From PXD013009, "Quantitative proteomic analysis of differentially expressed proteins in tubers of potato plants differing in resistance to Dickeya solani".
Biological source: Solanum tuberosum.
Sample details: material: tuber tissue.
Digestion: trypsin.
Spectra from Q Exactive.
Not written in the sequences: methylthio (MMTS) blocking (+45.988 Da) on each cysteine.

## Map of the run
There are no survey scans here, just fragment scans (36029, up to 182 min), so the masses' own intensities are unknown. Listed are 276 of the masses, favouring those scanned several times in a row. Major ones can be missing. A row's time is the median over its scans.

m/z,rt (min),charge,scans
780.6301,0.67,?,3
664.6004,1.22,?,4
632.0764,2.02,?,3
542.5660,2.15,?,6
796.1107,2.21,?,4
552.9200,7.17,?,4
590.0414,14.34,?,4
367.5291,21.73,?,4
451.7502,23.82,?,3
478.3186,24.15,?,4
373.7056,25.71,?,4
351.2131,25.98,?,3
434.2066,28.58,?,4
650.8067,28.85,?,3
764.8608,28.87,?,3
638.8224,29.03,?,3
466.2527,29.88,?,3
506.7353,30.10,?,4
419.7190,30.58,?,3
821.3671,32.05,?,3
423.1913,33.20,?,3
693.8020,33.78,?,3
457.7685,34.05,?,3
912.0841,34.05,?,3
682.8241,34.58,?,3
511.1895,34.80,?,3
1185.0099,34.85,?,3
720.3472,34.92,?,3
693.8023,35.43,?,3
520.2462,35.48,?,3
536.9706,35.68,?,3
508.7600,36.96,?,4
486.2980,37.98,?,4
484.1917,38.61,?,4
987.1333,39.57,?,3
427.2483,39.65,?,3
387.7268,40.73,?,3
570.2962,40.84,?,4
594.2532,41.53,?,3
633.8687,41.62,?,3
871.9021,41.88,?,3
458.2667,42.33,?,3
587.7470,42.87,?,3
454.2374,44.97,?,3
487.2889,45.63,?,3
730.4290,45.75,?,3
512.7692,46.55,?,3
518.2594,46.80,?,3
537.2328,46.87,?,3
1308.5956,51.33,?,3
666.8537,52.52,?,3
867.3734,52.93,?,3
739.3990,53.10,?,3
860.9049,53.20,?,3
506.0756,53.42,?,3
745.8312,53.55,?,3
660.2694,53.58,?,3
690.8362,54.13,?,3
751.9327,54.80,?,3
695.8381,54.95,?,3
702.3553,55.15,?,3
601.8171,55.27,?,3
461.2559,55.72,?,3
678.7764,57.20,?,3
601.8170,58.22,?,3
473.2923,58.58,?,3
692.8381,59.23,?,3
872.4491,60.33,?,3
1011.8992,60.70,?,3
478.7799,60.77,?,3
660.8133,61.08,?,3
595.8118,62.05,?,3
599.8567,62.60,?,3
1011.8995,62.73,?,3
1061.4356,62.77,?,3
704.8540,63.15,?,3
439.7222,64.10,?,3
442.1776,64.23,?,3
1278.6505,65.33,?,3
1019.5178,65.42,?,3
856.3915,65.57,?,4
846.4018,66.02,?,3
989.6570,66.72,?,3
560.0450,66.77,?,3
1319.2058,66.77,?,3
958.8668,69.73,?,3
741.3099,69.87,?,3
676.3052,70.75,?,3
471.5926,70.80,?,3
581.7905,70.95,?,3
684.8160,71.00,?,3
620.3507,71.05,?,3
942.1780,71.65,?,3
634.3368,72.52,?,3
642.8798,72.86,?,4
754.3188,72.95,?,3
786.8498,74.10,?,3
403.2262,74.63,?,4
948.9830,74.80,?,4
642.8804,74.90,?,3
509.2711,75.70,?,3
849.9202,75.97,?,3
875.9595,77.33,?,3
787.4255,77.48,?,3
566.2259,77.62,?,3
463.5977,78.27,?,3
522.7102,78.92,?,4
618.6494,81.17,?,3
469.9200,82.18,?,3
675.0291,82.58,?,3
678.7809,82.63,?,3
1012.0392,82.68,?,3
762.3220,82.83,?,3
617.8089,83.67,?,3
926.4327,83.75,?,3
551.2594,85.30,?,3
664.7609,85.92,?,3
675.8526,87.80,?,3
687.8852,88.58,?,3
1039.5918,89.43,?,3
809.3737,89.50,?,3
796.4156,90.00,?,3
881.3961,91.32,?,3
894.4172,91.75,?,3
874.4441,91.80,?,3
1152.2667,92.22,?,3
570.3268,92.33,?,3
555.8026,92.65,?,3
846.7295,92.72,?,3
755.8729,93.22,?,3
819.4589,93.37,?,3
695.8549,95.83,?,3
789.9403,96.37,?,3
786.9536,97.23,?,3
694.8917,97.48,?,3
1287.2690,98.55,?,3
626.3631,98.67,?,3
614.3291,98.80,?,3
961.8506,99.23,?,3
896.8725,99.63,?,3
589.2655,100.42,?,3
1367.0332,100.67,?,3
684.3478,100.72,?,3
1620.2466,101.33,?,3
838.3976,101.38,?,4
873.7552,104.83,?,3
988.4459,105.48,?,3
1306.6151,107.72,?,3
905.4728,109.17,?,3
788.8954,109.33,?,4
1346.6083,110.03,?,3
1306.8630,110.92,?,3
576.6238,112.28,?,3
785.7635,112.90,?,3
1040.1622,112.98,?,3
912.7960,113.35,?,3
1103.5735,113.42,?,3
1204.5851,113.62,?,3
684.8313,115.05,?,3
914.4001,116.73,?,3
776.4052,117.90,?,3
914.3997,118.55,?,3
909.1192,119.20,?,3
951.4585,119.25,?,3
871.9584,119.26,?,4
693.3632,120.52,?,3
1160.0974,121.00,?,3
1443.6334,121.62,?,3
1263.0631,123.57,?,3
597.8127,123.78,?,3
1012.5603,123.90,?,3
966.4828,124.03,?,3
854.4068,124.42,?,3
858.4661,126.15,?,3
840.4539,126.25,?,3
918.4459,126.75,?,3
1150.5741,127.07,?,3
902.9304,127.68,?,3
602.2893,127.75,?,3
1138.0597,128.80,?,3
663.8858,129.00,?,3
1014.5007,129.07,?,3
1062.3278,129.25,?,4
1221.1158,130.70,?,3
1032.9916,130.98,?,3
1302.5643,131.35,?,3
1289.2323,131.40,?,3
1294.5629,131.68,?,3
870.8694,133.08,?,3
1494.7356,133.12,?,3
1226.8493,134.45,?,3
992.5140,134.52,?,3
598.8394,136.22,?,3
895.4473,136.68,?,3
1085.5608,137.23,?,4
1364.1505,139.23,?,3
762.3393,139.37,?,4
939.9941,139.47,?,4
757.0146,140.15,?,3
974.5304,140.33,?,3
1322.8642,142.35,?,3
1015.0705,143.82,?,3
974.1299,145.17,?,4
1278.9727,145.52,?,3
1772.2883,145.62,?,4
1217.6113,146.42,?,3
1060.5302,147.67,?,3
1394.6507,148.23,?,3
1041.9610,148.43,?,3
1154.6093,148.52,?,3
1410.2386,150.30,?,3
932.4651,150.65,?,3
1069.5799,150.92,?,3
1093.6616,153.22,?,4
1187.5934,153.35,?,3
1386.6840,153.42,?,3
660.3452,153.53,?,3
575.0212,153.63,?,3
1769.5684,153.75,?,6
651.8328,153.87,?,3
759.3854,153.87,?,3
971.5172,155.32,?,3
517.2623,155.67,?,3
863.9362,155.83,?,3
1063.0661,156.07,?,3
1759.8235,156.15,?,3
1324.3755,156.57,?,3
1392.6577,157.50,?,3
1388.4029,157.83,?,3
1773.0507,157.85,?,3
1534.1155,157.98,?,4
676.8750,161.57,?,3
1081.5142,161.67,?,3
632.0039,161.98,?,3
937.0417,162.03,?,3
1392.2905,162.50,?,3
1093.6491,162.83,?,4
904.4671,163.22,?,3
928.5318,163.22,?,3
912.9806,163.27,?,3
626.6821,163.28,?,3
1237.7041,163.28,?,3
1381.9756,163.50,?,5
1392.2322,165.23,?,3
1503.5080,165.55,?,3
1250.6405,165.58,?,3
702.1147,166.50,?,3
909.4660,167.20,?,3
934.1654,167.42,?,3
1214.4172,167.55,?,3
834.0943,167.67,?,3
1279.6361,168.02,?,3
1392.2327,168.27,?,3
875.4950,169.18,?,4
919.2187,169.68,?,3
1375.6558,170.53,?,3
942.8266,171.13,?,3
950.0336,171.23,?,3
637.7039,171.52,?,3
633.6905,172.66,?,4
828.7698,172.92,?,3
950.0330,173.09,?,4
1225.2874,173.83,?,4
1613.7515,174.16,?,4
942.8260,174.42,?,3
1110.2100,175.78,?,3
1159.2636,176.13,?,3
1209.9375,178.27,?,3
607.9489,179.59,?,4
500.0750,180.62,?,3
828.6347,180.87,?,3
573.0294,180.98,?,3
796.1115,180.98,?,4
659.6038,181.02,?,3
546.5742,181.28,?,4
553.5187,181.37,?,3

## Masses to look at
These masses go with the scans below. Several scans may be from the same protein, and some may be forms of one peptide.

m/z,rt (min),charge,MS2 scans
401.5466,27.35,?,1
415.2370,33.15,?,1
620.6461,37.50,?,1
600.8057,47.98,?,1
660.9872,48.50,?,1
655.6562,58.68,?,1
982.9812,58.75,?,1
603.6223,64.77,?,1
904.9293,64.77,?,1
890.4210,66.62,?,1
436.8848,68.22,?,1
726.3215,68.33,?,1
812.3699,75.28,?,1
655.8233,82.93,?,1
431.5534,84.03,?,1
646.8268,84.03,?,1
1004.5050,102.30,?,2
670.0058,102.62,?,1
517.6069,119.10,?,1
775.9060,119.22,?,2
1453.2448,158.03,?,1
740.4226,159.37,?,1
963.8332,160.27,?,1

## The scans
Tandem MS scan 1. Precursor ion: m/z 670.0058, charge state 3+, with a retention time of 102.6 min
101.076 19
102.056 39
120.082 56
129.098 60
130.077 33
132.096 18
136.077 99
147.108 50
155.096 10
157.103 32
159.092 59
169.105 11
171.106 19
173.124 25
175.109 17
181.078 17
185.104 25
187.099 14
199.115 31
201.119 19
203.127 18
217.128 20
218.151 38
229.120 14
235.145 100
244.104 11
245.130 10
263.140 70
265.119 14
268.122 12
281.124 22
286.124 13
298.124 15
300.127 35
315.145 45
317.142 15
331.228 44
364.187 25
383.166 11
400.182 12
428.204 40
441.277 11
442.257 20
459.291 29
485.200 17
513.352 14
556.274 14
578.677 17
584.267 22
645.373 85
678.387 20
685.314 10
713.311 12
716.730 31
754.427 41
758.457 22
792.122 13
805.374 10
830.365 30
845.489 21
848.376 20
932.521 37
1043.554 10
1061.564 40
Assigned peaks:
- y2 +AK, 218.151
- y4 +QL, 459.291
- y5 +W, 645.373
- y6 +I, 758.457
- y7 +S, 845.489
- y8 +S, 932.521
- y9 +E, 1061.564
- b2 +VY, 263.140
- b3 +T, 364.187
- b8, 848.376
- y9-H2O, 1043.554
- b2-H2O, 245.130
- b8-H2O, 830.365
- a2, 235.145
- int VE, 229.120
- int YT, 265.119
- int WQ, 315.145
- int DQGV, 400.182
- int PSDQG, 485.200
- int PSDQGV, 584.267
- immonium E, 102.056
- immonium Y, 136.077
- immonium W, 159.092
Assignment: VYTPSDQGVESSIWQLAK
Estimated confidence: almost certain, 99%

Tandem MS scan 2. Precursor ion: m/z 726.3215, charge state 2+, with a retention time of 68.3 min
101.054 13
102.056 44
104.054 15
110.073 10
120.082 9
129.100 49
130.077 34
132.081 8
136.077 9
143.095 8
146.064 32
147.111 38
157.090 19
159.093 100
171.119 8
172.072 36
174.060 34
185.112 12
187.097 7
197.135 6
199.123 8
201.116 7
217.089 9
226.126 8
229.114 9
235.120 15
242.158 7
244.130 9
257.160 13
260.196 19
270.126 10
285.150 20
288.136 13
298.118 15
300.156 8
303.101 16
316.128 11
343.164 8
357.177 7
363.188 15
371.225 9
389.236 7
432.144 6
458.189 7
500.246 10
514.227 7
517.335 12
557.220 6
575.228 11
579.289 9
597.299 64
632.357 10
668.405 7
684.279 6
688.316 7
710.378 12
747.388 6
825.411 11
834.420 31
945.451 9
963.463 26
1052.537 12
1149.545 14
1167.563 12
Assigned peaks:
- y1 +K, 147.111
- y2 +L, 260.196
- y3 +E, 389.236
- y4 +K, 517.335
- y5 +D, 632.357
- y6 +D, 747.388
- y7 +S, 834.420
- y8 +E, 963.463
- y9 +W, 1149.545
- b1 +[+42.0106]-M, 174.060
- b2 +E, 303.101
- y3-H2O, 371.225
- y8-H2O, 945.451
- a1, 146.064
- immonium E, 102.056
- immonium M, 104.054
- immonium W, 159.093
Assignment: [+42.0106]-MEWESDDKELK
Estimated confidence: almost certain, 99%

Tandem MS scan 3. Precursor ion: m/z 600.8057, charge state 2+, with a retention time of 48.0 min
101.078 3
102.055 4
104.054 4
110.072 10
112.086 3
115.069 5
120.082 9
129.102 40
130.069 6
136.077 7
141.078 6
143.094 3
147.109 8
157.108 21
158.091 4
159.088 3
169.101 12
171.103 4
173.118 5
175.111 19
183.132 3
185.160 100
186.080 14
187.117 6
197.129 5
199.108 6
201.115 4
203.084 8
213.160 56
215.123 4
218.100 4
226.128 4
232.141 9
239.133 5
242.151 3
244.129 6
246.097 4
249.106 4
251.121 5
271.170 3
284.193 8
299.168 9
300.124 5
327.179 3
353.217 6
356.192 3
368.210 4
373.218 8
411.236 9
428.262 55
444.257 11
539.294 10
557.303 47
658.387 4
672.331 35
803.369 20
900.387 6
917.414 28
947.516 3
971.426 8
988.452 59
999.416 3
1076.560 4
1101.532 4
Assigned peaks:
- y2 +GR, 232.141
- y4 +PV, 428.262
- y5 +E, 557.303
- y6 +D, 672.331
- y7 +M, 803.369
- y8 +N, 917.414
- y9 +A, 988.452
- y10 +L, 1101.532
- b2 +VL, 213.160
- b3 +A, 284.193
- y1-H2O, 157.108
- y1-NH3, 158.091
- y4-NH3, 411.236
- y5-H2O, 539.294
- y8-NH3, 900.387
- y9-NH3, 971.426
- int PV, 197.129
- immonium E, 102.055
- immonium M, 104.054
- immonium R-NH3, 112.086
Assignment: VLANMDEPVGR
Estimated confidence: almost certain, 99%

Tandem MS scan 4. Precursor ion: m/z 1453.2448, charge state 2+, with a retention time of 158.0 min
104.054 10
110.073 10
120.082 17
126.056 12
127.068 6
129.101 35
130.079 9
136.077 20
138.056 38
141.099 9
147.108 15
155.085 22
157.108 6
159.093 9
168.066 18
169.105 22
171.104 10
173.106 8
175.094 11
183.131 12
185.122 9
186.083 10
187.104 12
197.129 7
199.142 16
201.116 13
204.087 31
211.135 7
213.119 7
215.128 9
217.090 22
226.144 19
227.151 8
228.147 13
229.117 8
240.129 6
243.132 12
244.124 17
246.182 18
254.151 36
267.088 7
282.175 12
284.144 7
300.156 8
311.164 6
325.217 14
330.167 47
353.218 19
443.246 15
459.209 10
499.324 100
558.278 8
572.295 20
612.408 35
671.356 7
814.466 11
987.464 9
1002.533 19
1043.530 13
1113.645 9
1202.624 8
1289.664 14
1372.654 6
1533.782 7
Assigned peaks:
- y2 +VK, 246.182
- y5 +PGV, 499.324
- y6 +L, 612.408
- y8 +SD, 814.466
- y10 +GM, 1002.533
- y12 +SL, 1202.624
- y13 +S, 1289.664
- y15 +ML, 1533.782
- b3 +TDL, 330.167
- b4 +I, 443.246
- b5 +E, 572.295
- b6 +V, 671.356
- b9 +DKE, 1043.530
- y1-H2O, 129.101
- int PGV, 254.151
- int PGVV, 353.218
- int ETLD, 459.209
- immonium M, 104.054
Assignment: TDLIEVDKETLDMLSSLGMSDLPGVVK
Estimated confidence: almost certain, 98%

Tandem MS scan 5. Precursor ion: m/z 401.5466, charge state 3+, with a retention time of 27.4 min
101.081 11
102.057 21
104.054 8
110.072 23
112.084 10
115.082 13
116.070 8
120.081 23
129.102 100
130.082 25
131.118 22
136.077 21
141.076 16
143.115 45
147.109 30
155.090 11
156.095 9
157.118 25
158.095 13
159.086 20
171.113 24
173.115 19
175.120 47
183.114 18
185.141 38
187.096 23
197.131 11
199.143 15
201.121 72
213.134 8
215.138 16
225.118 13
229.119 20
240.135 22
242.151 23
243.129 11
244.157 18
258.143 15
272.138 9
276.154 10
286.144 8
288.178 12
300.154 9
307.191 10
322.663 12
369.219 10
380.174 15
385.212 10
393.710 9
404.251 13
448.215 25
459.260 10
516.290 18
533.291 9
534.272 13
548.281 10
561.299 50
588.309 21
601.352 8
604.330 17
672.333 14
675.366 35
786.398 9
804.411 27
Assigned peaks:
- y2 +EK, 276.154
- y3 +K, 404.251
- y4 +E, 533.291
- y5 +A, 604.330
- y6 +A, 675.366
- y7 +E, 804.411
- b2 +VA, 171.113
- b3 +D, 286.144
- y1-H2O, 129.102
- y7-H2O, 786.398
- a3, 258.143
Assignment: VADLEAAEKEK
Estimated confidence: highly likely, 90%

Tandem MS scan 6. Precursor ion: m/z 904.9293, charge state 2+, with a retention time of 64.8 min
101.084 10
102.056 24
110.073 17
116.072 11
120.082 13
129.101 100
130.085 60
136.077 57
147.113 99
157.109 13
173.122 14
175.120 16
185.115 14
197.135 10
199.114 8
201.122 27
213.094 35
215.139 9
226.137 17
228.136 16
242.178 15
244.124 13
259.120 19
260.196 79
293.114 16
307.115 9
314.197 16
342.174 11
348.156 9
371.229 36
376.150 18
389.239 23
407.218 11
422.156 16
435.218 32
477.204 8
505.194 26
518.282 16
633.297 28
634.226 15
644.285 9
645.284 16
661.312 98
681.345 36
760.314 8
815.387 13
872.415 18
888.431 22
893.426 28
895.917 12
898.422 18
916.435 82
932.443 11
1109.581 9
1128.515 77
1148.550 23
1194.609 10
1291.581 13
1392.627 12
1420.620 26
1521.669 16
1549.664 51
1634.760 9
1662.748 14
Assigned peaks:
- y1 +K, 147.113
- y2 +L, 260.196
- y3 +E, 389.239
- y4 +E, 518.282
- y5 +Y, 681.345
- y7 +PD, 893.426
- y10 +PGT, 1148.550
- b3 +RFM, 435.218
- b5 +PE, 661.312
- b7 +PG, 815.387
- b8 +T, 916.435
- b10 +PD, 1128.515
- b11 +Y, 1291.581
- b12 +E, 1420.620
- b13 +E, 1549.664
- b14 +L, 1662.748
- y1-H2O, 129.101
- y1-NH3, 130.085
- y3-H2O, 371.229
- b5-NH3, 644.285
- b8-H2O, 898.422
- a3, 407.218
- a12, 1392.627
- a13, 1521.669
- a14, 1634.760
- prec-H2O²⁺, 895.917
- int YE, 293.114
- int PDY, 376.150
- int YEE, 422.156
- int PDYE, 505.194
- immonium E, 102.056
- immonium F, 120.082
- immonium Y, 136.077
Assignment: RFMPEPGTPDYEELK
Estimated confidence: almost certain, 99%

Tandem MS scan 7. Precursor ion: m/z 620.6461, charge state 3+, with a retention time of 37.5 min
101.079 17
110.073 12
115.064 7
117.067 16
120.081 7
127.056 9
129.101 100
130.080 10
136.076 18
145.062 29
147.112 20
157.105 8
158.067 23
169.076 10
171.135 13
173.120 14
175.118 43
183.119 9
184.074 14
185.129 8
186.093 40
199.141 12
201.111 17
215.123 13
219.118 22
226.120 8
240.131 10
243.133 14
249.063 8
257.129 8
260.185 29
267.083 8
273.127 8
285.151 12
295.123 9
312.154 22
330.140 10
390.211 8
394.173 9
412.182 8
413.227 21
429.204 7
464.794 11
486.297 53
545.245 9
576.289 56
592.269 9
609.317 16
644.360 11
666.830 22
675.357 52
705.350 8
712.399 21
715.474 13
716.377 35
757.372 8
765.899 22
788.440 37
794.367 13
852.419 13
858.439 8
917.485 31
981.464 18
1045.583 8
Assigned peaks:
- y1 +R, 175.118
- y3 +TH, 413.227
- y4 +Y, 576.289
- y5 +V, 675.357
- y6 +I, 788.440
- y7 +E, 917.485
- y8 +K, 1045.583
- y10²⁺ +GD, 609.317
- y11²⁺ +D, 666.830
- y13²⁺ +VV, 765.899
- y15²⁺ +GQ, 858.439
- b2 +GS, 145.062
- b4 +GQ, 330.140
- b5 +V, 429.204
- b3-H2O, 184.074
- b5-NH3, 412.182
- a2, 117.067
- int EI, 243.133
- immonium H, 110.073
- immonium Y, 136.076
Assignment: GSGQVVDGDKEIVYTHR
Estimated confidence: almost certain, 99%

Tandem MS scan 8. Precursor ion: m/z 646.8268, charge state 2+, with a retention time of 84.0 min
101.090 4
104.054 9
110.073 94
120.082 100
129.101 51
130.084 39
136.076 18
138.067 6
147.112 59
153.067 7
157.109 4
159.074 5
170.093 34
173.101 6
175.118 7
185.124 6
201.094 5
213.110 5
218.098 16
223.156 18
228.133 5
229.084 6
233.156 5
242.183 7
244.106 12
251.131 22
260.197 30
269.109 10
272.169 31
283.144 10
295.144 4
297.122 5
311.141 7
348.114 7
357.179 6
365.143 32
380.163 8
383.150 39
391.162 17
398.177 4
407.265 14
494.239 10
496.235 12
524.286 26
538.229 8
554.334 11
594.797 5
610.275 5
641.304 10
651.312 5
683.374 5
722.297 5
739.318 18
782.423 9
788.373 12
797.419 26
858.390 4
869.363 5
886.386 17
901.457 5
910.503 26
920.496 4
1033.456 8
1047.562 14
Assigned peaks:
- y1 +K, 147.112
- y2 +L, 260.197
- y3 +F, 407.265
- y4 +F, 554.334
- y5 +E, 683.374
- y6 +N, 797.419
- y7 +I, 910.503
- y8 +H, 1047.562
- y8²⁺, 524.286
- b3 +NMH, 383.150
- b4 +I, 496.235
- b5 +N, 610.275
- b6 +E, 739.318
- b7 +F, 886.386
- b8 +F, 1033.456
- y1-H2O, 129.101
- y1-NH3, 130.084
- b3-H2O, 365.143
- b6-NH3, 722.297
- b7-NH3, 869.363
- a2, 218.098
- a7, 858.390
- int IN, 228.133
- int MH, 269.109
- int FF, 295.144
- int INE, 357.179
- int NEF, 391.162
- int HINE, 494.239
- int NEFF, 538.229
- immonium M, 104.054
- immonium H, 110.073
- immonium F, 120.082
Assignment: NMHINEFFLK
Estimated confidence: almost certain, 99%

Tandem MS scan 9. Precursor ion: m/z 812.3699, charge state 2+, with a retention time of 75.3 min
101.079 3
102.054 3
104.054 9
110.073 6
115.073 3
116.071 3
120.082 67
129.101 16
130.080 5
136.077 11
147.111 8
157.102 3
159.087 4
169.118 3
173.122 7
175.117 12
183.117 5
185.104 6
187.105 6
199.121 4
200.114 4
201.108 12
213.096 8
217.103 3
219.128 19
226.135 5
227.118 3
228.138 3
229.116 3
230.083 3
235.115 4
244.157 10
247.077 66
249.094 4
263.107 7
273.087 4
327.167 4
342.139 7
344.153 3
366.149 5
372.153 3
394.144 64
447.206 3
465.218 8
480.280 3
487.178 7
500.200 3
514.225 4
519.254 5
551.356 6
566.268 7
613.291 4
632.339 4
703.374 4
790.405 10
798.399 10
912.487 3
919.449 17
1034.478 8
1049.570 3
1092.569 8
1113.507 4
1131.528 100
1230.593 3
Assigned peaks:
- y1 +R, 175.117
- y4 +NTE, 519.254
- y5 +I, 632.339
- y6 +A, 703.374
- y7 +S, 790.405
- y8 +E, 919.449
- y9 +D, 1034.478
- y10 +P, 1131.528
- y10²⁺, 566.268
- y11 +V, 1230.593
- b2 +MD, 247.077
- b3 +F, 394.144
- y10-H2O, 1113.507
- a3, 366.149
- int PDESA, 500.200
- immonium E, 102.054
- immonium M, 104.054
- immonium F, 120.082
Assignment: MDFVPDESAINTER
Estimated confidence: almost certain, 99%

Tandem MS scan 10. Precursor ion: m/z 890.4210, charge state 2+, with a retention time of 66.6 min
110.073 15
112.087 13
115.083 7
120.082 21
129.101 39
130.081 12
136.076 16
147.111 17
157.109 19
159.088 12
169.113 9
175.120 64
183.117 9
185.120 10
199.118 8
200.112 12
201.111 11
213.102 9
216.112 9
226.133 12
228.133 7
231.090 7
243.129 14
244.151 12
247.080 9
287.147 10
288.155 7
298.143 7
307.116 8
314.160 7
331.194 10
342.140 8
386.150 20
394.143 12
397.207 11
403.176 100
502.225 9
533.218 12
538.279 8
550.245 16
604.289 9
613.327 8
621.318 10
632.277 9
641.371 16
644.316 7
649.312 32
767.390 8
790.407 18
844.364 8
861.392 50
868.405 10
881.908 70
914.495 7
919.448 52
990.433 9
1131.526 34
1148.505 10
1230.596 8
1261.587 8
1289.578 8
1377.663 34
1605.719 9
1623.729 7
Against scan 9, the neutral mass is about 156.10 Da heavier. Shared peaks include scan 9's y1, y7, y8, y10 and y11. Moved by the same mass: that scan's b2 to 403.176 (b3 here), b3 to 550.245 (b4 here).
Assigned peaks:
- y1 +R, 175.120
- y7, 790.407
- y8 +E, 919.448
- y10 +PD, 1131.526
- y11 +V, 1230.596
- y12 +F, 1377.663
- y14 +MD, 1623.729
- b3 +RMD, 403.176
- b4 +F, 550.245
- b5 +V, 649.312
- b7 +PD, 861.392
- b8 +E, 990.433
- b10 +SA, 1148.505
- b11 +I, 1261.587
- b14 +NTE, 1605.719
- y1-H2O, 157.109
- y4-NH3, 502.225
- b3-NH3, 386.150
- b4-NH3, 533.218
- b7-NH3, 844.364
- a5, 621.318
- prec-NH3²⁺, 881.908
- int IN, 228.133
- int MDF, 394.143
- immonium R-NH3, 112.087
- immonium F, 120.082
Assignment: RMDFVPDESAINTER
Estimated confidence: almost certain, 99%

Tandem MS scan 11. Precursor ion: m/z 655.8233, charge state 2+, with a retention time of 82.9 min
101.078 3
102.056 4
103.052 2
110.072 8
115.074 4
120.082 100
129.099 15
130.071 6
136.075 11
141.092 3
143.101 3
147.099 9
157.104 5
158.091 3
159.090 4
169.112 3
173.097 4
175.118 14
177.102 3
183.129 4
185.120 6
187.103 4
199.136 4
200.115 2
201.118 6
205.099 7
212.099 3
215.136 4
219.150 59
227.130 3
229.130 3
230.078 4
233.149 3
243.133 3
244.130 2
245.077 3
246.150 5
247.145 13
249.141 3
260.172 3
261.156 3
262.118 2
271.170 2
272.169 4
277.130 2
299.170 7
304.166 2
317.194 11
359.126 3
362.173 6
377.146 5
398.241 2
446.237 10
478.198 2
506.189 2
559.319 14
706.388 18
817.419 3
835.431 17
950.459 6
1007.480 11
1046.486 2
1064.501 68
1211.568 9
Assigned peaks:
- y1 +R, 175.118
- y3 +AA, 317.194
- y4 +E, 446.237
- y5 +L, 559.319
- y6 +F, 706.388
- y7 +E, 835.431
- y8 +D, 950.459
- y9 +G, 1007.480
- y10 +G, 1064.501
- y11 +F, 1211.568
- b2 +VF, 247.145
- b3 +G, 304.166
- y1-NH3, 158.091
- y7-H2O, 817.419
- y10-H2O, 1046.486
- a2, 219.150
- int FG-CO, 177.102
- int FG, 205.099
- int GGD, 230.078
- int LE, 243.133
- int DE, 245.077
- int FGG, 262.118
- int FGGD, 377.146
- immonium E, 102.056
- immonium F, 120.082
Assignment: VFGGDEFLEAAR
Estimated confidence: almost certain, 99%

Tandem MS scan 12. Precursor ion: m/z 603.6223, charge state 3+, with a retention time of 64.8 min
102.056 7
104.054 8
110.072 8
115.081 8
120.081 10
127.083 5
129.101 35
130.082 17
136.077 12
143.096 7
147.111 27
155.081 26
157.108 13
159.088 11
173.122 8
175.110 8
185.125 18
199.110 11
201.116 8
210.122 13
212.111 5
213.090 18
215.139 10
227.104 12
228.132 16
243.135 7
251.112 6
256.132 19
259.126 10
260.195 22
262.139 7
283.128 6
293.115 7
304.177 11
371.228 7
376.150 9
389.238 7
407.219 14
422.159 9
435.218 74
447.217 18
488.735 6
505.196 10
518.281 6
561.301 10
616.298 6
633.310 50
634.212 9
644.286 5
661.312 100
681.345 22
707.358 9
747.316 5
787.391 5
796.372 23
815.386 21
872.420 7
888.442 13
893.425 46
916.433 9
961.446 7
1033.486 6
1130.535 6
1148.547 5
The same neutral mass as scan 6, at another charge and at about the same time. Recurring here: scan 6's b8, y1, y2, y3, y4, y5, y7 and y10.
Assigned peaks:
- y1 +K, 147.111
- y2 +L, 260.195
- y3 +E, 389.238
- y4 +E, 518.281
- y5 +Y, 681.345
- y6 +D, 796.372
- y7 +P, 893.425
- y7²⁺, 447.217
- y10 +PGT, 1148.547
- b2 +RF, 304.177
- b3 +M, 435.218
- b5 +PE, 661.312
- b7 +PG, 815.386
- b8 +T, 916.433
- y1-H2O, 129.101
- y3-H2O, 371.228
- y8-H2O²⁺, 488.735
- y9-H2O, 1033.486
- y10-H2O, 1130.535
- b5-NH3, 644.286
- a3, 407.219
- a7, 787.391
- a8, 888.442
- int PG, 155.081
- int EL-CO, 215.139
- int PE, 227.104
- int EL, 243.135
- int YE, 293.115
- int PDY, 376.150
- int YEE, 422.159
- int PDYE, 505.196
- int PDYEEL, 747.316
- immonium E, 102.056
- immonium M, 104.054
- immonium F, 120.081
- immonium Y, 136.077
Assignment: RFMPEPGTPDYEELK
Estimated confidence: almost certain, 99%

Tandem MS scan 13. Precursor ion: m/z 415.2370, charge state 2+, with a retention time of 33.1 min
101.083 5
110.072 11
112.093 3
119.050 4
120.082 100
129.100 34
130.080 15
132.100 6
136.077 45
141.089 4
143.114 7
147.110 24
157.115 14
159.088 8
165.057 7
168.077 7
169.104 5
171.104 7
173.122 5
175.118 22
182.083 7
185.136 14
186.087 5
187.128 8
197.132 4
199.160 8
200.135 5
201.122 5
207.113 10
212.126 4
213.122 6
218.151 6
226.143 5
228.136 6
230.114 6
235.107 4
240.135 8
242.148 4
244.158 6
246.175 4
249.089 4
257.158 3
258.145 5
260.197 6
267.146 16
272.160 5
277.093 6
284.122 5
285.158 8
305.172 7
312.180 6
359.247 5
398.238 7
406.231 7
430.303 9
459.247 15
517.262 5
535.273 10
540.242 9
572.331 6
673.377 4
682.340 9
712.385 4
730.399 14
Assigned peaks:
- y1 +R, 175.118
- y2 +H, 312.180
- y3 +F, 459.247
- y4 +L, 572.331
- y5 +T, 673.377
- y6 +G, 730.399
- b3 +VGT, 258.145
- y6-H2O, 712.385
- b3-H2O, 240.135
- a2, 129.100
- prec-H2O²⁺, 406.231
- int GTL, 272.160
- immonium H, 110.072
- immonium F, 120.082
Assignment: VGTLFHR
Estimated confidence: highly likely, 95%

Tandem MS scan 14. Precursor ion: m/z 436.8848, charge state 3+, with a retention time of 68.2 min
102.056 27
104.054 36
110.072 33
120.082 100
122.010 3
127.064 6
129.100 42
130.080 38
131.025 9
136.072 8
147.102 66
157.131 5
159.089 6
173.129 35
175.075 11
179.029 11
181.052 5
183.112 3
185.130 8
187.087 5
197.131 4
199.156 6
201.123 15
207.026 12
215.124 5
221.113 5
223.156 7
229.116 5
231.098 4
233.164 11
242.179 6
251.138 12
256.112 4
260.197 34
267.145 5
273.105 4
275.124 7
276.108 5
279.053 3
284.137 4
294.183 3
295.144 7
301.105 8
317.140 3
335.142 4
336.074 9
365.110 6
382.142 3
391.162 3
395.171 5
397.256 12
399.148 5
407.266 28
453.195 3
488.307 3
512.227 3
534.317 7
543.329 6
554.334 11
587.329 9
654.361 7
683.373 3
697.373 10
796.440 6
Relative to scan 8, this peptide measures about 15.99 Da heavier. Shared peaks include scan 8's y2, y3, y4 and y5. Moved by the same mass: scan 8's b3 to 399.148, b4 to 512.227.
Assigned peaks:
- y2 +LK, 260.197
- y3 +F, 407.266
- y4 +F, 554.334
- y5 +E, 683.373
- b3 +NM[+15.9949]H, 399.148
- b4 +I, 512.227
- int NEF, 391.162
- immonium E, 102.056
- immonium M, 104.054
- immonium H, 110.072
- immonium F, 120.082
Assignment: NM[+15.9949]HINEFFLK
Estimated confidence: almost certain, 98%

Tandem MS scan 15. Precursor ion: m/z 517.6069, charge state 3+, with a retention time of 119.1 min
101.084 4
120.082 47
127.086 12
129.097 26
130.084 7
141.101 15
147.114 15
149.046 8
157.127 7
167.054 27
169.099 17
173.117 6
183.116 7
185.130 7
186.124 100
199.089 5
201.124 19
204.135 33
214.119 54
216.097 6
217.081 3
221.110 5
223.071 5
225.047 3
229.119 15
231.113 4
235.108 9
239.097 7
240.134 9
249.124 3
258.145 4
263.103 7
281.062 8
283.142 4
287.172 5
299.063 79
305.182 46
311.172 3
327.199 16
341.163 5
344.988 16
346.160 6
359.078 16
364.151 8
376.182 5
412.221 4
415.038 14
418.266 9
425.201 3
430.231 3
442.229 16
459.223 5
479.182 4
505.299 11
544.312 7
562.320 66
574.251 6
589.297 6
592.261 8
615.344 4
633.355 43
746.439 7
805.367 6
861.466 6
Assigned peaks:
- y1 +K, 147.114
- y2 +G, 204.135
- y3 +T, 305.182
- y4 +L, 418.266
- y5 +S, 505.299
- y6 +G, 562.320
- y7 +A, 633.355
- y8 +L, 746.439
- y9 +D, 861.466
- b2 +NV, 214.119
- b3 +L, 327.199
- b4 +D, 442.229
- b5 +F, 589.297
- b7 +TD, 805.367
- y3-H2O, 287.172
- y4-NH3²⁺, 201.124
- y6-H2O, 544.312
- y7-H2O, 615.344
- b4-NH3, 425.201
- a2, 186.124
- int LA, 185.130
- int AGS, 216.097
- int TD, 217.081
- int LD, 229.119
- int FT-H2O, 231.113
- int DF-CO, 235.108
- int GSL-H2O, 240.134
- int FT, 249.124
- int GSL, 258.145
- int DF, 263.103
- int DFT, 364.151
- immonium F, 120.082
Assignment: NVLDFTDLAGSLTGK
Estimated confidence: almost certain, 99%

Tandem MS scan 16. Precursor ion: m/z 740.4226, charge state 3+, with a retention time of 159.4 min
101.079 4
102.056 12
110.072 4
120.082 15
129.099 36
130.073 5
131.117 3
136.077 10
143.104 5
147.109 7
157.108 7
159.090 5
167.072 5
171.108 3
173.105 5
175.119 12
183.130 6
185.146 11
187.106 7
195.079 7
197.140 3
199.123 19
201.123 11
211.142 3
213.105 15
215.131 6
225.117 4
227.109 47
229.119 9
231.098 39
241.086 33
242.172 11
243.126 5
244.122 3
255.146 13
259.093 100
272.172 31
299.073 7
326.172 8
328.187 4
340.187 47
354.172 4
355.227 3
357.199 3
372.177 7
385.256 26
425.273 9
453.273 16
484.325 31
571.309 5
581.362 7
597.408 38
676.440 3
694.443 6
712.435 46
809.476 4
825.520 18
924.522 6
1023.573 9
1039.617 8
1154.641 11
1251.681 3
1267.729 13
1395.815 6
Assigned peaks:
- y1 +R, 175.119
- y2 +P, 272.172
- y3 +I, 385.256
- y4 +V, 484.325
- y5 +L, 597.408
- y6 +D, 712.435
- y7 +I, 825.520
- y9 +DV, 1039.617
- y10 +D, 1154.641
- y11 +L, 1267.729
- y12 +K, 1395.815
- b2 +EE, 259.093
- b3 +I, 372.177
- y1-H2O, 157.108
- y2-NH3, 255.146
- a1, 102.056
- a2, 231.098
- int LD-CO, 201.123
- int IP, 211.142
- int LD, 229.119
- int DVI, 328.187
- int EIP, 340.187
- int IPEL, 453.273
Assignment: EEIPELLKLDDVIDLVIPR
Estimated confidence: almost certain, 99%

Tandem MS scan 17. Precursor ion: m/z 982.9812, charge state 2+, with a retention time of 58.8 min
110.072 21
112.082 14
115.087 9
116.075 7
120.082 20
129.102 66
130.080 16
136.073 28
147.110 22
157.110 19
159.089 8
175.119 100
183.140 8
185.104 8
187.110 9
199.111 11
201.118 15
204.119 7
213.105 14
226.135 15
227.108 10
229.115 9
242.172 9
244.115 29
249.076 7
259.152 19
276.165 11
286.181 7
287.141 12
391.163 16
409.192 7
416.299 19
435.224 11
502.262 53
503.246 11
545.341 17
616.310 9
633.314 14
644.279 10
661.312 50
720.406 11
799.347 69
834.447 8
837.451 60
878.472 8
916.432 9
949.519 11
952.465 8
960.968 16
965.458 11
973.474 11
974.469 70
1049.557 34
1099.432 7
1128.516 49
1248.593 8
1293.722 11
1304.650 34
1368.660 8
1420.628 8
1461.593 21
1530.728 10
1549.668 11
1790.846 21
Compared with scan 12, the neutral mass is about 156.10 Da heavier. Recurring here: scan 12's b3, b5 and b8. Moved by the same mass: that scan's y2 to 416.299 (y3 here), y3 to 545.341 (y4 here), y5 to 837.451 (y6 here), y6 to 952.465 (y7 here), y10 to 1304.650 (y11 here).
Assigned peaks:
- y1 +R, 175.119
- y3 +LK, 416.299
- y4 +E, 545.341
- y6 +YE, 837.451
- y7 +D, 952.465
- y11, 1304.650
- y13 +PE, 1530.728
- b3 +RFM, 435.224
- b5 +PE, 661.312
- b8 +PGT, 916.432
- b10 +PD, 1128.516
- b12 +YE, 1420.628
- b13 +E, 1549.668
- b15 +LK, 1790.846
- y1-H2O, 157.110
- b5-NH3, 644.279
- a5, 633.314
- prec-NH3²⁺, 974.469
- immonium F, 120.082
Assignment: RFMPEPGTPDYEELKR
Estimated confidence: almost certain, 99%

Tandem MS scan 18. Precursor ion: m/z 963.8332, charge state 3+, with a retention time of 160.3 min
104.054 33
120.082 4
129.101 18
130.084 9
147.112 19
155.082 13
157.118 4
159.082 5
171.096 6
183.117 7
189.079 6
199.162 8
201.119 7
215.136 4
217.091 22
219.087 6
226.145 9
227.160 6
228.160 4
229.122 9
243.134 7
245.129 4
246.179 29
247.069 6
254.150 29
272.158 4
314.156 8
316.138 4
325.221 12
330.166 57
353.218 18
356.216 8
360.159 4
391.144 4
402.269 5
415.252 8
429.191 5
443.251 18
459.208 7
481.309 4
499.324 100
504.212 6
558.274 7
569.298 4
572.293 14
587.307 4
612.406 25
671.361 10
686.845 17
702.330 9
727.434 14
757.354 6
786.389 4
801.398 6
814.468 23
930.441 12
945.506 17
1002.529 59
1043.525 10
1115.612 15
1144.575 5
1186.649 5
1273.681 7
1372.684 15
Assigned peaks:
- y1 +K, 147.112
- y2 +V, 246.179
- y4 +GV, 402.269
- y5 +P, 499.324
- y6 +L, 612.406
- y7 +D, 727.434
- y8 +S, 814.468
- y9 +M, 945.506
- y10 +G, 1002.529
- y11 +L, 1115.612
- y12 +A, 1186.649
- y13 +S, 1273.681
- b3 +TDL, 330.166
- b4 +I, 443.251
- b5 +E, 572.293
- b6 +V, 671.361
- b7 +D, 786.389
- b9 +KE, 1043.525
- b10 +T, 1144.575
- b12 +LD, 1372.684
- b12²⁺, 686.845
- y1-H2O, 129.101
- y1-NH3, 130.084
- a4, 415.252
- int PG, 155.082
- int IE, 243.134
- int PGV, 254.150
- int LSA, 272.158
- int PGVV, 353.218
- int LIE, 356.216
- int LDM, 360.159
- int ETLD, 459.208
- immonium M, 104.054
Assignment: TDLIEVDKETLDMLSALGMSDLPGVVK
Estimated confidence: almost certain, 99%

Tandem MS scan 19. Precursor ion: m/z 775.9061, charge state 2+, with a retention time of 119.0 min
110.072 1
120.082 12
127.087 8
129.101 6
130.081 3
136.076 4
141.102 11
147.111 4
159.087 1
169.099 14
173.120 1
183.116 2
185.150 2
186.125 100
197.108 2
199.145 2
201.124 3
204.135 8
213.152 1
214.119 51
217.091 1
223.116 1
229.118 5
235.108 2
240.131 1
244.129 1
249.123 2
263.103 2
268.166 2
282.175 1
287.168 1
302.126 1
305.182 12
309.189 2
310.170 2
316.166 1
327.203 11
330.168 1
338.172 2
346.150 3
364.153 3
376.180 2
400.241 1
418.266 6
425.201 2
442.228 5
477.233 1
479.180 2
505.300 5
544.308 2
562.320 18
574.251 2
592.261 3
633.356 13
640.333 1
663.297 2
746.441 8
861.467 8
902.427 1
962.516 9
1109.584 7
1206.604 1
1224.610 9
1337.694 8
Same neutral mass as scan 15, in a different charge state and at about the same time. The peaks in common include scan 15's y2, y3, y4, y5, y6, y7, y8 and y9.
Assigned peaks:
- y1 +K, 147.111
- y2 +G, 204.135
- y3 +T, 305.182
- y4 +L, 418.266
- y5 +S, 505.300
- y6 +G, 562.320
- y7 +A, 633.356
- y8 +L, 746.441
- y9 +D, 861.467
- y10 +T, 962.516
- y11 +F, 1109.584
- y12 +D, 1224.610
- y13 +L, 1337.694
- b2 +NV, 214.119
- b3 +L, 327.203
- b4 +D, 442.228
- y1-H2O, 129.101
- y3-H2O, 287.168
- y6-H2O, 544.308
- y12-H2O, 1206.604
- b3-H2O, 309.189
- b4-NH3, 425.201
- a2, 186.125
- int SL, 201.124
- int LD, 229.118
- int DF-CO, 235.108
- int FT, 249.123
- int DF, 263.103
- int TDL, 330.168
- int DFT, 364.153
- int LDFT, 477.233
- int DFTD, 479.180
- immonium F, 120.082
Assignment: NVLDFTDLAGSLTGK
Estimated confidence: almost certain, 99%

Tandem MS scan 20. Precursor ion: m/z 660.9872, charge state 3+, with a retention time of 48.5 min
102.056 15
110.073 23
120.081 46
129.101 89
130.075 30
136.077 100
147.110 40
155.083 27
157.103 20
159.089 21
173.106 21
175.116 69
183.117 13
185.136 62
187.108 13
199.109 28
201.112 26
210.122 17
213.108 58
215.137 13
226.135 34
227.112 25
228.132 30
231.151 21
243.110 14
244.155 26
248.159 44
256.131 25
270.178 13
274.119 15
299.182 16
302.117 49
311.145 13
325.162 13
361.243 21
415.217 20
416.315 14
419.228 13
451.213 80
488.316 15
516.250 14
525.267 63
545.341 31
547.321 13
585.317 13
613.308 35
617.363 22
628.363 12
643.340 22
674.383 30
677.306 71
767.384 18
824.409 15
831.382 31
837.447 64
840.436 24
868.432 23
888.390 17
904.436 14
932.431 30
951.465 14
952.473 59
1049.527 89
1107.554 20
Relative to scan 17, this peptide measures about 15.99 Da heavier. Recurring here: scan 17's y4, y6 and y7. Moved by the same mass: scan 17's b3 to 451.213, b5 to 677.306, b8 to 932.431.
Assigned peaks:
- y4, 545.341
- y5 +E, 674.383
- y6 +Y, 837.447
- y6²⁺, 419.228
- y7 +D, 952.473
- y8 +P, 1049.527
- y8²⁺, 525.267
- b3 +RFM[+15.9949], 451.213
- b5 +PE, 677.306
- b7 +PG, 831.382
- b8 +T, 932.431
- b5-CH4SO, 613.308
- b7-CH4SO, 767.384
- b8-CH4SO, 868.432
- a8, 904.436
- int PGT, 256.131
- immonium E, 102.056
- immonium F, 120.081
- immonium Y, 136.077
Assignment: RFM[+15.9949]PEPGTPDYEELKR
Estimated confidence: almost certain, 99%

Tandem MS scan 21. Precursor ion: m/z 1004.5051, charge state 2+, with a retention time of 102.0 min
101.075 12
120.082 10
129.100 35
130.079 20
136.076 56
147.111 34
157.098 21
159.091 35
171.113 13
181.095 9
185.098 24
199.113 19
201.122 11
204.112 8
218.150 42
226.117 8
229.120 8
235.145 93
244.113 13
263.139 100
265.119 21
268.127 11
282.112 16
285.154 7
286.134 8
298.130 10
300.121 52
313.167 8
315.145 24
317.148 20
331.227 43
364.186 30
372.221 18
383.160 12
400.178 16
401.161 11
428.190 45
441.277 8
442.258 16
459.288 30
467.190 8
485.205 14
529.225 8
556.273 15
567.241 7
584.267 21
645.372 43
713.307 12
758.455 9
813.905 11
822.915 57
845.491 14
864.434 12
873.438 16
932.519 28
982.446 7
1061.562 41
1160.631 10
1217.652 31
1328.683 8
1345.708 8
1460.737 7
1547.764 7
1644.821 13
The same neutral mass as scan 1, at another charge. Recurring here: scan 1's b3, y2, y4, y5, y6, y7, y8 and y9.
Assigned peaks:
- y1 +K, 147.111
- y2 +A, 218.150
- y4 +QL, 459.288
- y5 +W, 645.372
- y6 +I, 758.455
- y7 +S, 845.491
- y8 +S, 932.519
- y9 +E, 1061.562
- y10 +V, 1160.631
- y11 +G, 1217.652
- y12 +Q, 1345.708
- y13 +D, 1460.737
- y14 +S, 1547.764
- y15 +P, 1644.821
- y15²⁺, 822.915
- y16²⁺ +T, 873.438
- b2 +VY, 263.139
- b3 +T, 364.186
- y2-NH3, 201.122
- y12-NH3, 1328.683
- y15-H2O²⁺, 813.905
- y16-H2O²⁺, 864.434
- a2, 235.145
- int GV, 157.098
- int VE, 229.120
- int YT, 265.119
- int QGV, 285.154
- int PSD, 300.121
- int WQ, 315.145
- int PSDQGV, 584.267
- immonium Y, 136.076
- immonium W, 159.091
Assignment: VYTPSDQGVESSIWQLAK
Estimated confidence: almost certain, 99%

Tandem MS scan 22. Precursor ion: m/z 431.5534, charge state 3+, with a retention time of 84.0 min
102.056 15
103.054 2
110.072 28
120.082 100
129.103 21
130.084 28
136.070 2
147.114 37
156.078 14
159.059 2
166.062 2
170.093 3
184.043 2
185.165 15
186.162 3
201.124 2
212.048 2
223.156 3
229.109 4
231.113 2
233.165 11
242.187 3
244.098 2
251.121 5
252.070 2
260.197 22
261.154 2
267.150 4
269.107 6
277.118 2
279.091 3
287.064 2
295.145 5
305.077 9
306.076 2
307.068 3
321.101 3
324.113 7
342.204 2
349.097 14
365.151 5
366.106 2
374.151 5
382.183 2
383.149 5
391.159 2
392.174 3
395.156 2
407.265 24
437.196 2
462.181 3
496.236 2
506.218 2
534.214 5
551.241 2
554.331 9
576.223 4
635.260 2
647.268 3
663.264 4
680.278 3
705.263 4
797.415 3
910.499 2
Same neutral mass as scan 8, in a different charge state and at about the same time. Shared peaks include scan 8's b3, b4, y1, y2, y3, y4, y6 and y7.
Assigned peaks:
- y1 +K, 147.114
- y2 +L, 260.197
- y3 +F, 407.265
- y4 +F, 554.331
- y6 +NE, 797.415
- y7 +I, 910.499
- b3 +NMH, 383.149
- b4 +I, 496.236
- y1-H2O, 129.103
- y1-NH3, 130.084
- y2-H2O, 242.187
- int FF-CO, 267.150
- int MH, 269.107
- int EF, 277.118
- int FF, 295.145
- int NEF, 391.159
- immonium E, 102.056
- immonium H, 110.072
- immonium F, 120.082
Assignment: NMHINEFFLK
Estimated confidence: almost certain, 99%

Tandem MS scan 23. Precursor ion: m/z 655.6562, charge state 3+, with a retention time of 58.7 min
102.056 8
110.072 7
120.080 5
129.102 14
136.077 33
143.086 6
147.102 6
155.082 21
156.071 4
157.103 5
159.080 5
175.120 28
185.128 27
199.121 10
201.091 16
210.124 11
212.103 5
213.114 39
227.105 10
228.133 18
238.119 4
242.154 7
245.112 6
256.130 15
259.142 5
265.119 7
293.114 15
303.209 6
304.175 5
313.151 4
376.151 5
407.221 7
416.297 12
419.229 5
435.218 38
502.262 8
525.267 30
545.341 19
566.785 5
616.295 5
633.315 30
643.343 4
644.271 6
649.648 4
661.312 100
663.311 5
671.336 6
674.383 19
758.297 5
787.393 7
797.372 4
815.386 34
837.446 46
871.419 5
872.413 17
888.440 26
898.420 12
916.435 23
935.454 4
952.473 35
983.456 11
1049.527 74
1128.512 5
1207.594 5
The same neutral mass as scan 17, at another charge and at about the same time. The peaks in common include scan 17's b5, b8, b10, y1, y3, y4, y6 and y7.
Assigned peaks:
- y1 +R, 175.120
- y3 +LK, 416.297
- y4 +E, 545.341
- y5 +E, 674.383
- y6 +Y, 837.446
- y6²⁺, 419.229
- y7 +D, 952.473
- y8 +P, 1049.527
- y8²⁺, 525.267
- y10 +GT, 1207.594
- b2 +RF, 304.175
- b3 +M, 435.218
- b5 +PE, 661.312
- b7 +PG, 815.386
- b8 +T, 916.435
- b10 +PD, 1128.512
- y7-NH3, 935.454
- y9-H2O²⁺, 566.785
- b7-H2O, 797.372
- b8-H2O, 898.420
- a3, 407.221
- a5, 633.315
- a7, 787.393
- a8, 888.440
- prec-H2O³⁺, 649.648
- int PG, 155.082
- int PE, 227.105
- int PGT-H2O, 238.119
- int PGT, 256.130
- int YE-CO, 265.119
- int YE, 293.114
- int PDY, 376.151
- immonium E, 102.056
- immonium F, 120.080
- immonium Y, 136.077
Assignment: RFMPEPGTPDYEELKR
Estimated confidence: almost certain, 99%

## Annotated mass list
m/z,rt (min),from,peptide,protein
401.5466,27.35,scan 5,VADLEAAEKEK,CCT-beta (A0ABQ7WB30)
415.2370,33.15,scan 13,VGTLFHR,Delta-1-pyrroline-5-carboxylate synthase (A0ABQ7UNP3)
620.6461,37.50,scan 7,GSGQVVDGDKEIVYTHR,Delta-1-pyrroline-5-carboxylate synthase (A0ABQ7UNP3)
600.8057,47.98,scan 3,VLANMDEPVGR,Delta-1-pyrroline-5-carboxylate synthase (A0ABQ7UNP3)
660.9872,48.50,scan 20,RFM[+15.9949]PEPGTPDYEELKR,LOX1.7
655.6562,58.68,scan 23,RFMPEPGTPDYEELKR,LOX1.7
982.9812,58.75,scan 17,RFMPEPGTPDYEELKR,LOX1.7
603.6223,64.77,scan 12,RFMPEPGTPDYEELK,LOX1.7
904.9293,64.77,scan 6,RFMPEPGTPDYEELK,LOX1.7
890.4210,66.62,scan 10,RMDFVPDESAINTER,40S ribosomal protein S17 (A0ABQ7WHQ8)
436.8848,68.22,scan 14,NM[+15.9949]HINEFFLK,LOX1.7 (or a close relative)
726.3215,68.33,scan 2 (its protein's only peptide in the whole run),[+42.0106]-MEWESDDKELK,Type 2A phosphatase activator TIP41 (M1C4S3) (rests on one peptide)
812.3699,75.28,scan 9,MDFVPDESAINTER,40S ribosomal protein S17 (A0ABQ7WHQ8)
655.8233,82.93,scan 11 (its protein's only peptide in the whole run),VFGGDEFLEAAR,Abscisic acid ABA receptor (A0ABQ7UDH1) (rests on one peptide)
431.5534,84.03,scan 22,NMHINEFFLK,LOX1.7 (or a close relative)
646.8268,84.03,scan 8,NMHINEFFLK,LOX1.7 (or a close relative)
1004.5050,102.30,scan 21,VYTPSDQGVESSIWQLAK,LOX1.7 (or a close relative)
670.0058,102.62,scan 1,VYTPSDQGVESSIWQLAK,LOX1.7 (or a close relative)
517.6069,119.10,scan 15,NVLDFTDLAGSLTGK,LOX1.7 (or a close relative)
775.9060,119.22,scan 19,NVLDFTDLAGSLTGK,LOX1.7 (or a close relative)
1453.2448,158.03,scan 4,TDLIEVDKETLDMLSSLGMSDLPGVVK,a variant or close relative of 40S ribosomal protein S17 (A0ABQ7WHQ8)
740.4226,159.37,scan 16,EEIPELLKLDDVIDLVIPR,Delta-1-pyrroline-5-carboxylate synthase (A0ABQ7UNP3)
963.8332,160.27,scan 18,TDLIEVDKETLDMLSALGMSDLPGVVK,a variant or close relative of 40S ribosomal protein S17 (A0ABQ7WHQ8)

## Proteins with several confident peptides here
- Scans 1, 6, 8, 12, 14, 15, 17, 19, 20, 21, 22 and 23: 5 peptides of Probable linoleate 9S-lipoxygenase 7 (LOX1.7, O22507). These scans cover residues 29-43, 116-125, 489-506 and 736-751 of its 861 residues. 3 of the peptides could also come from a close relative.
- Scans 3, 7, 13 and 16: 4 peptides of Delta-1-pyrroline-5-carboxylate synthase (KY290_030461, A0ABQ7UNP3). These scans cover residues 276-282, 375-385, 472-490 and 695-711 of its 717 residues.
- Scans 4, 9, 10 and 18: 4 peptides of 40S ribosomal protein S17 (KY290_006035, A0ABQ7WHQ8) or of its close relatives.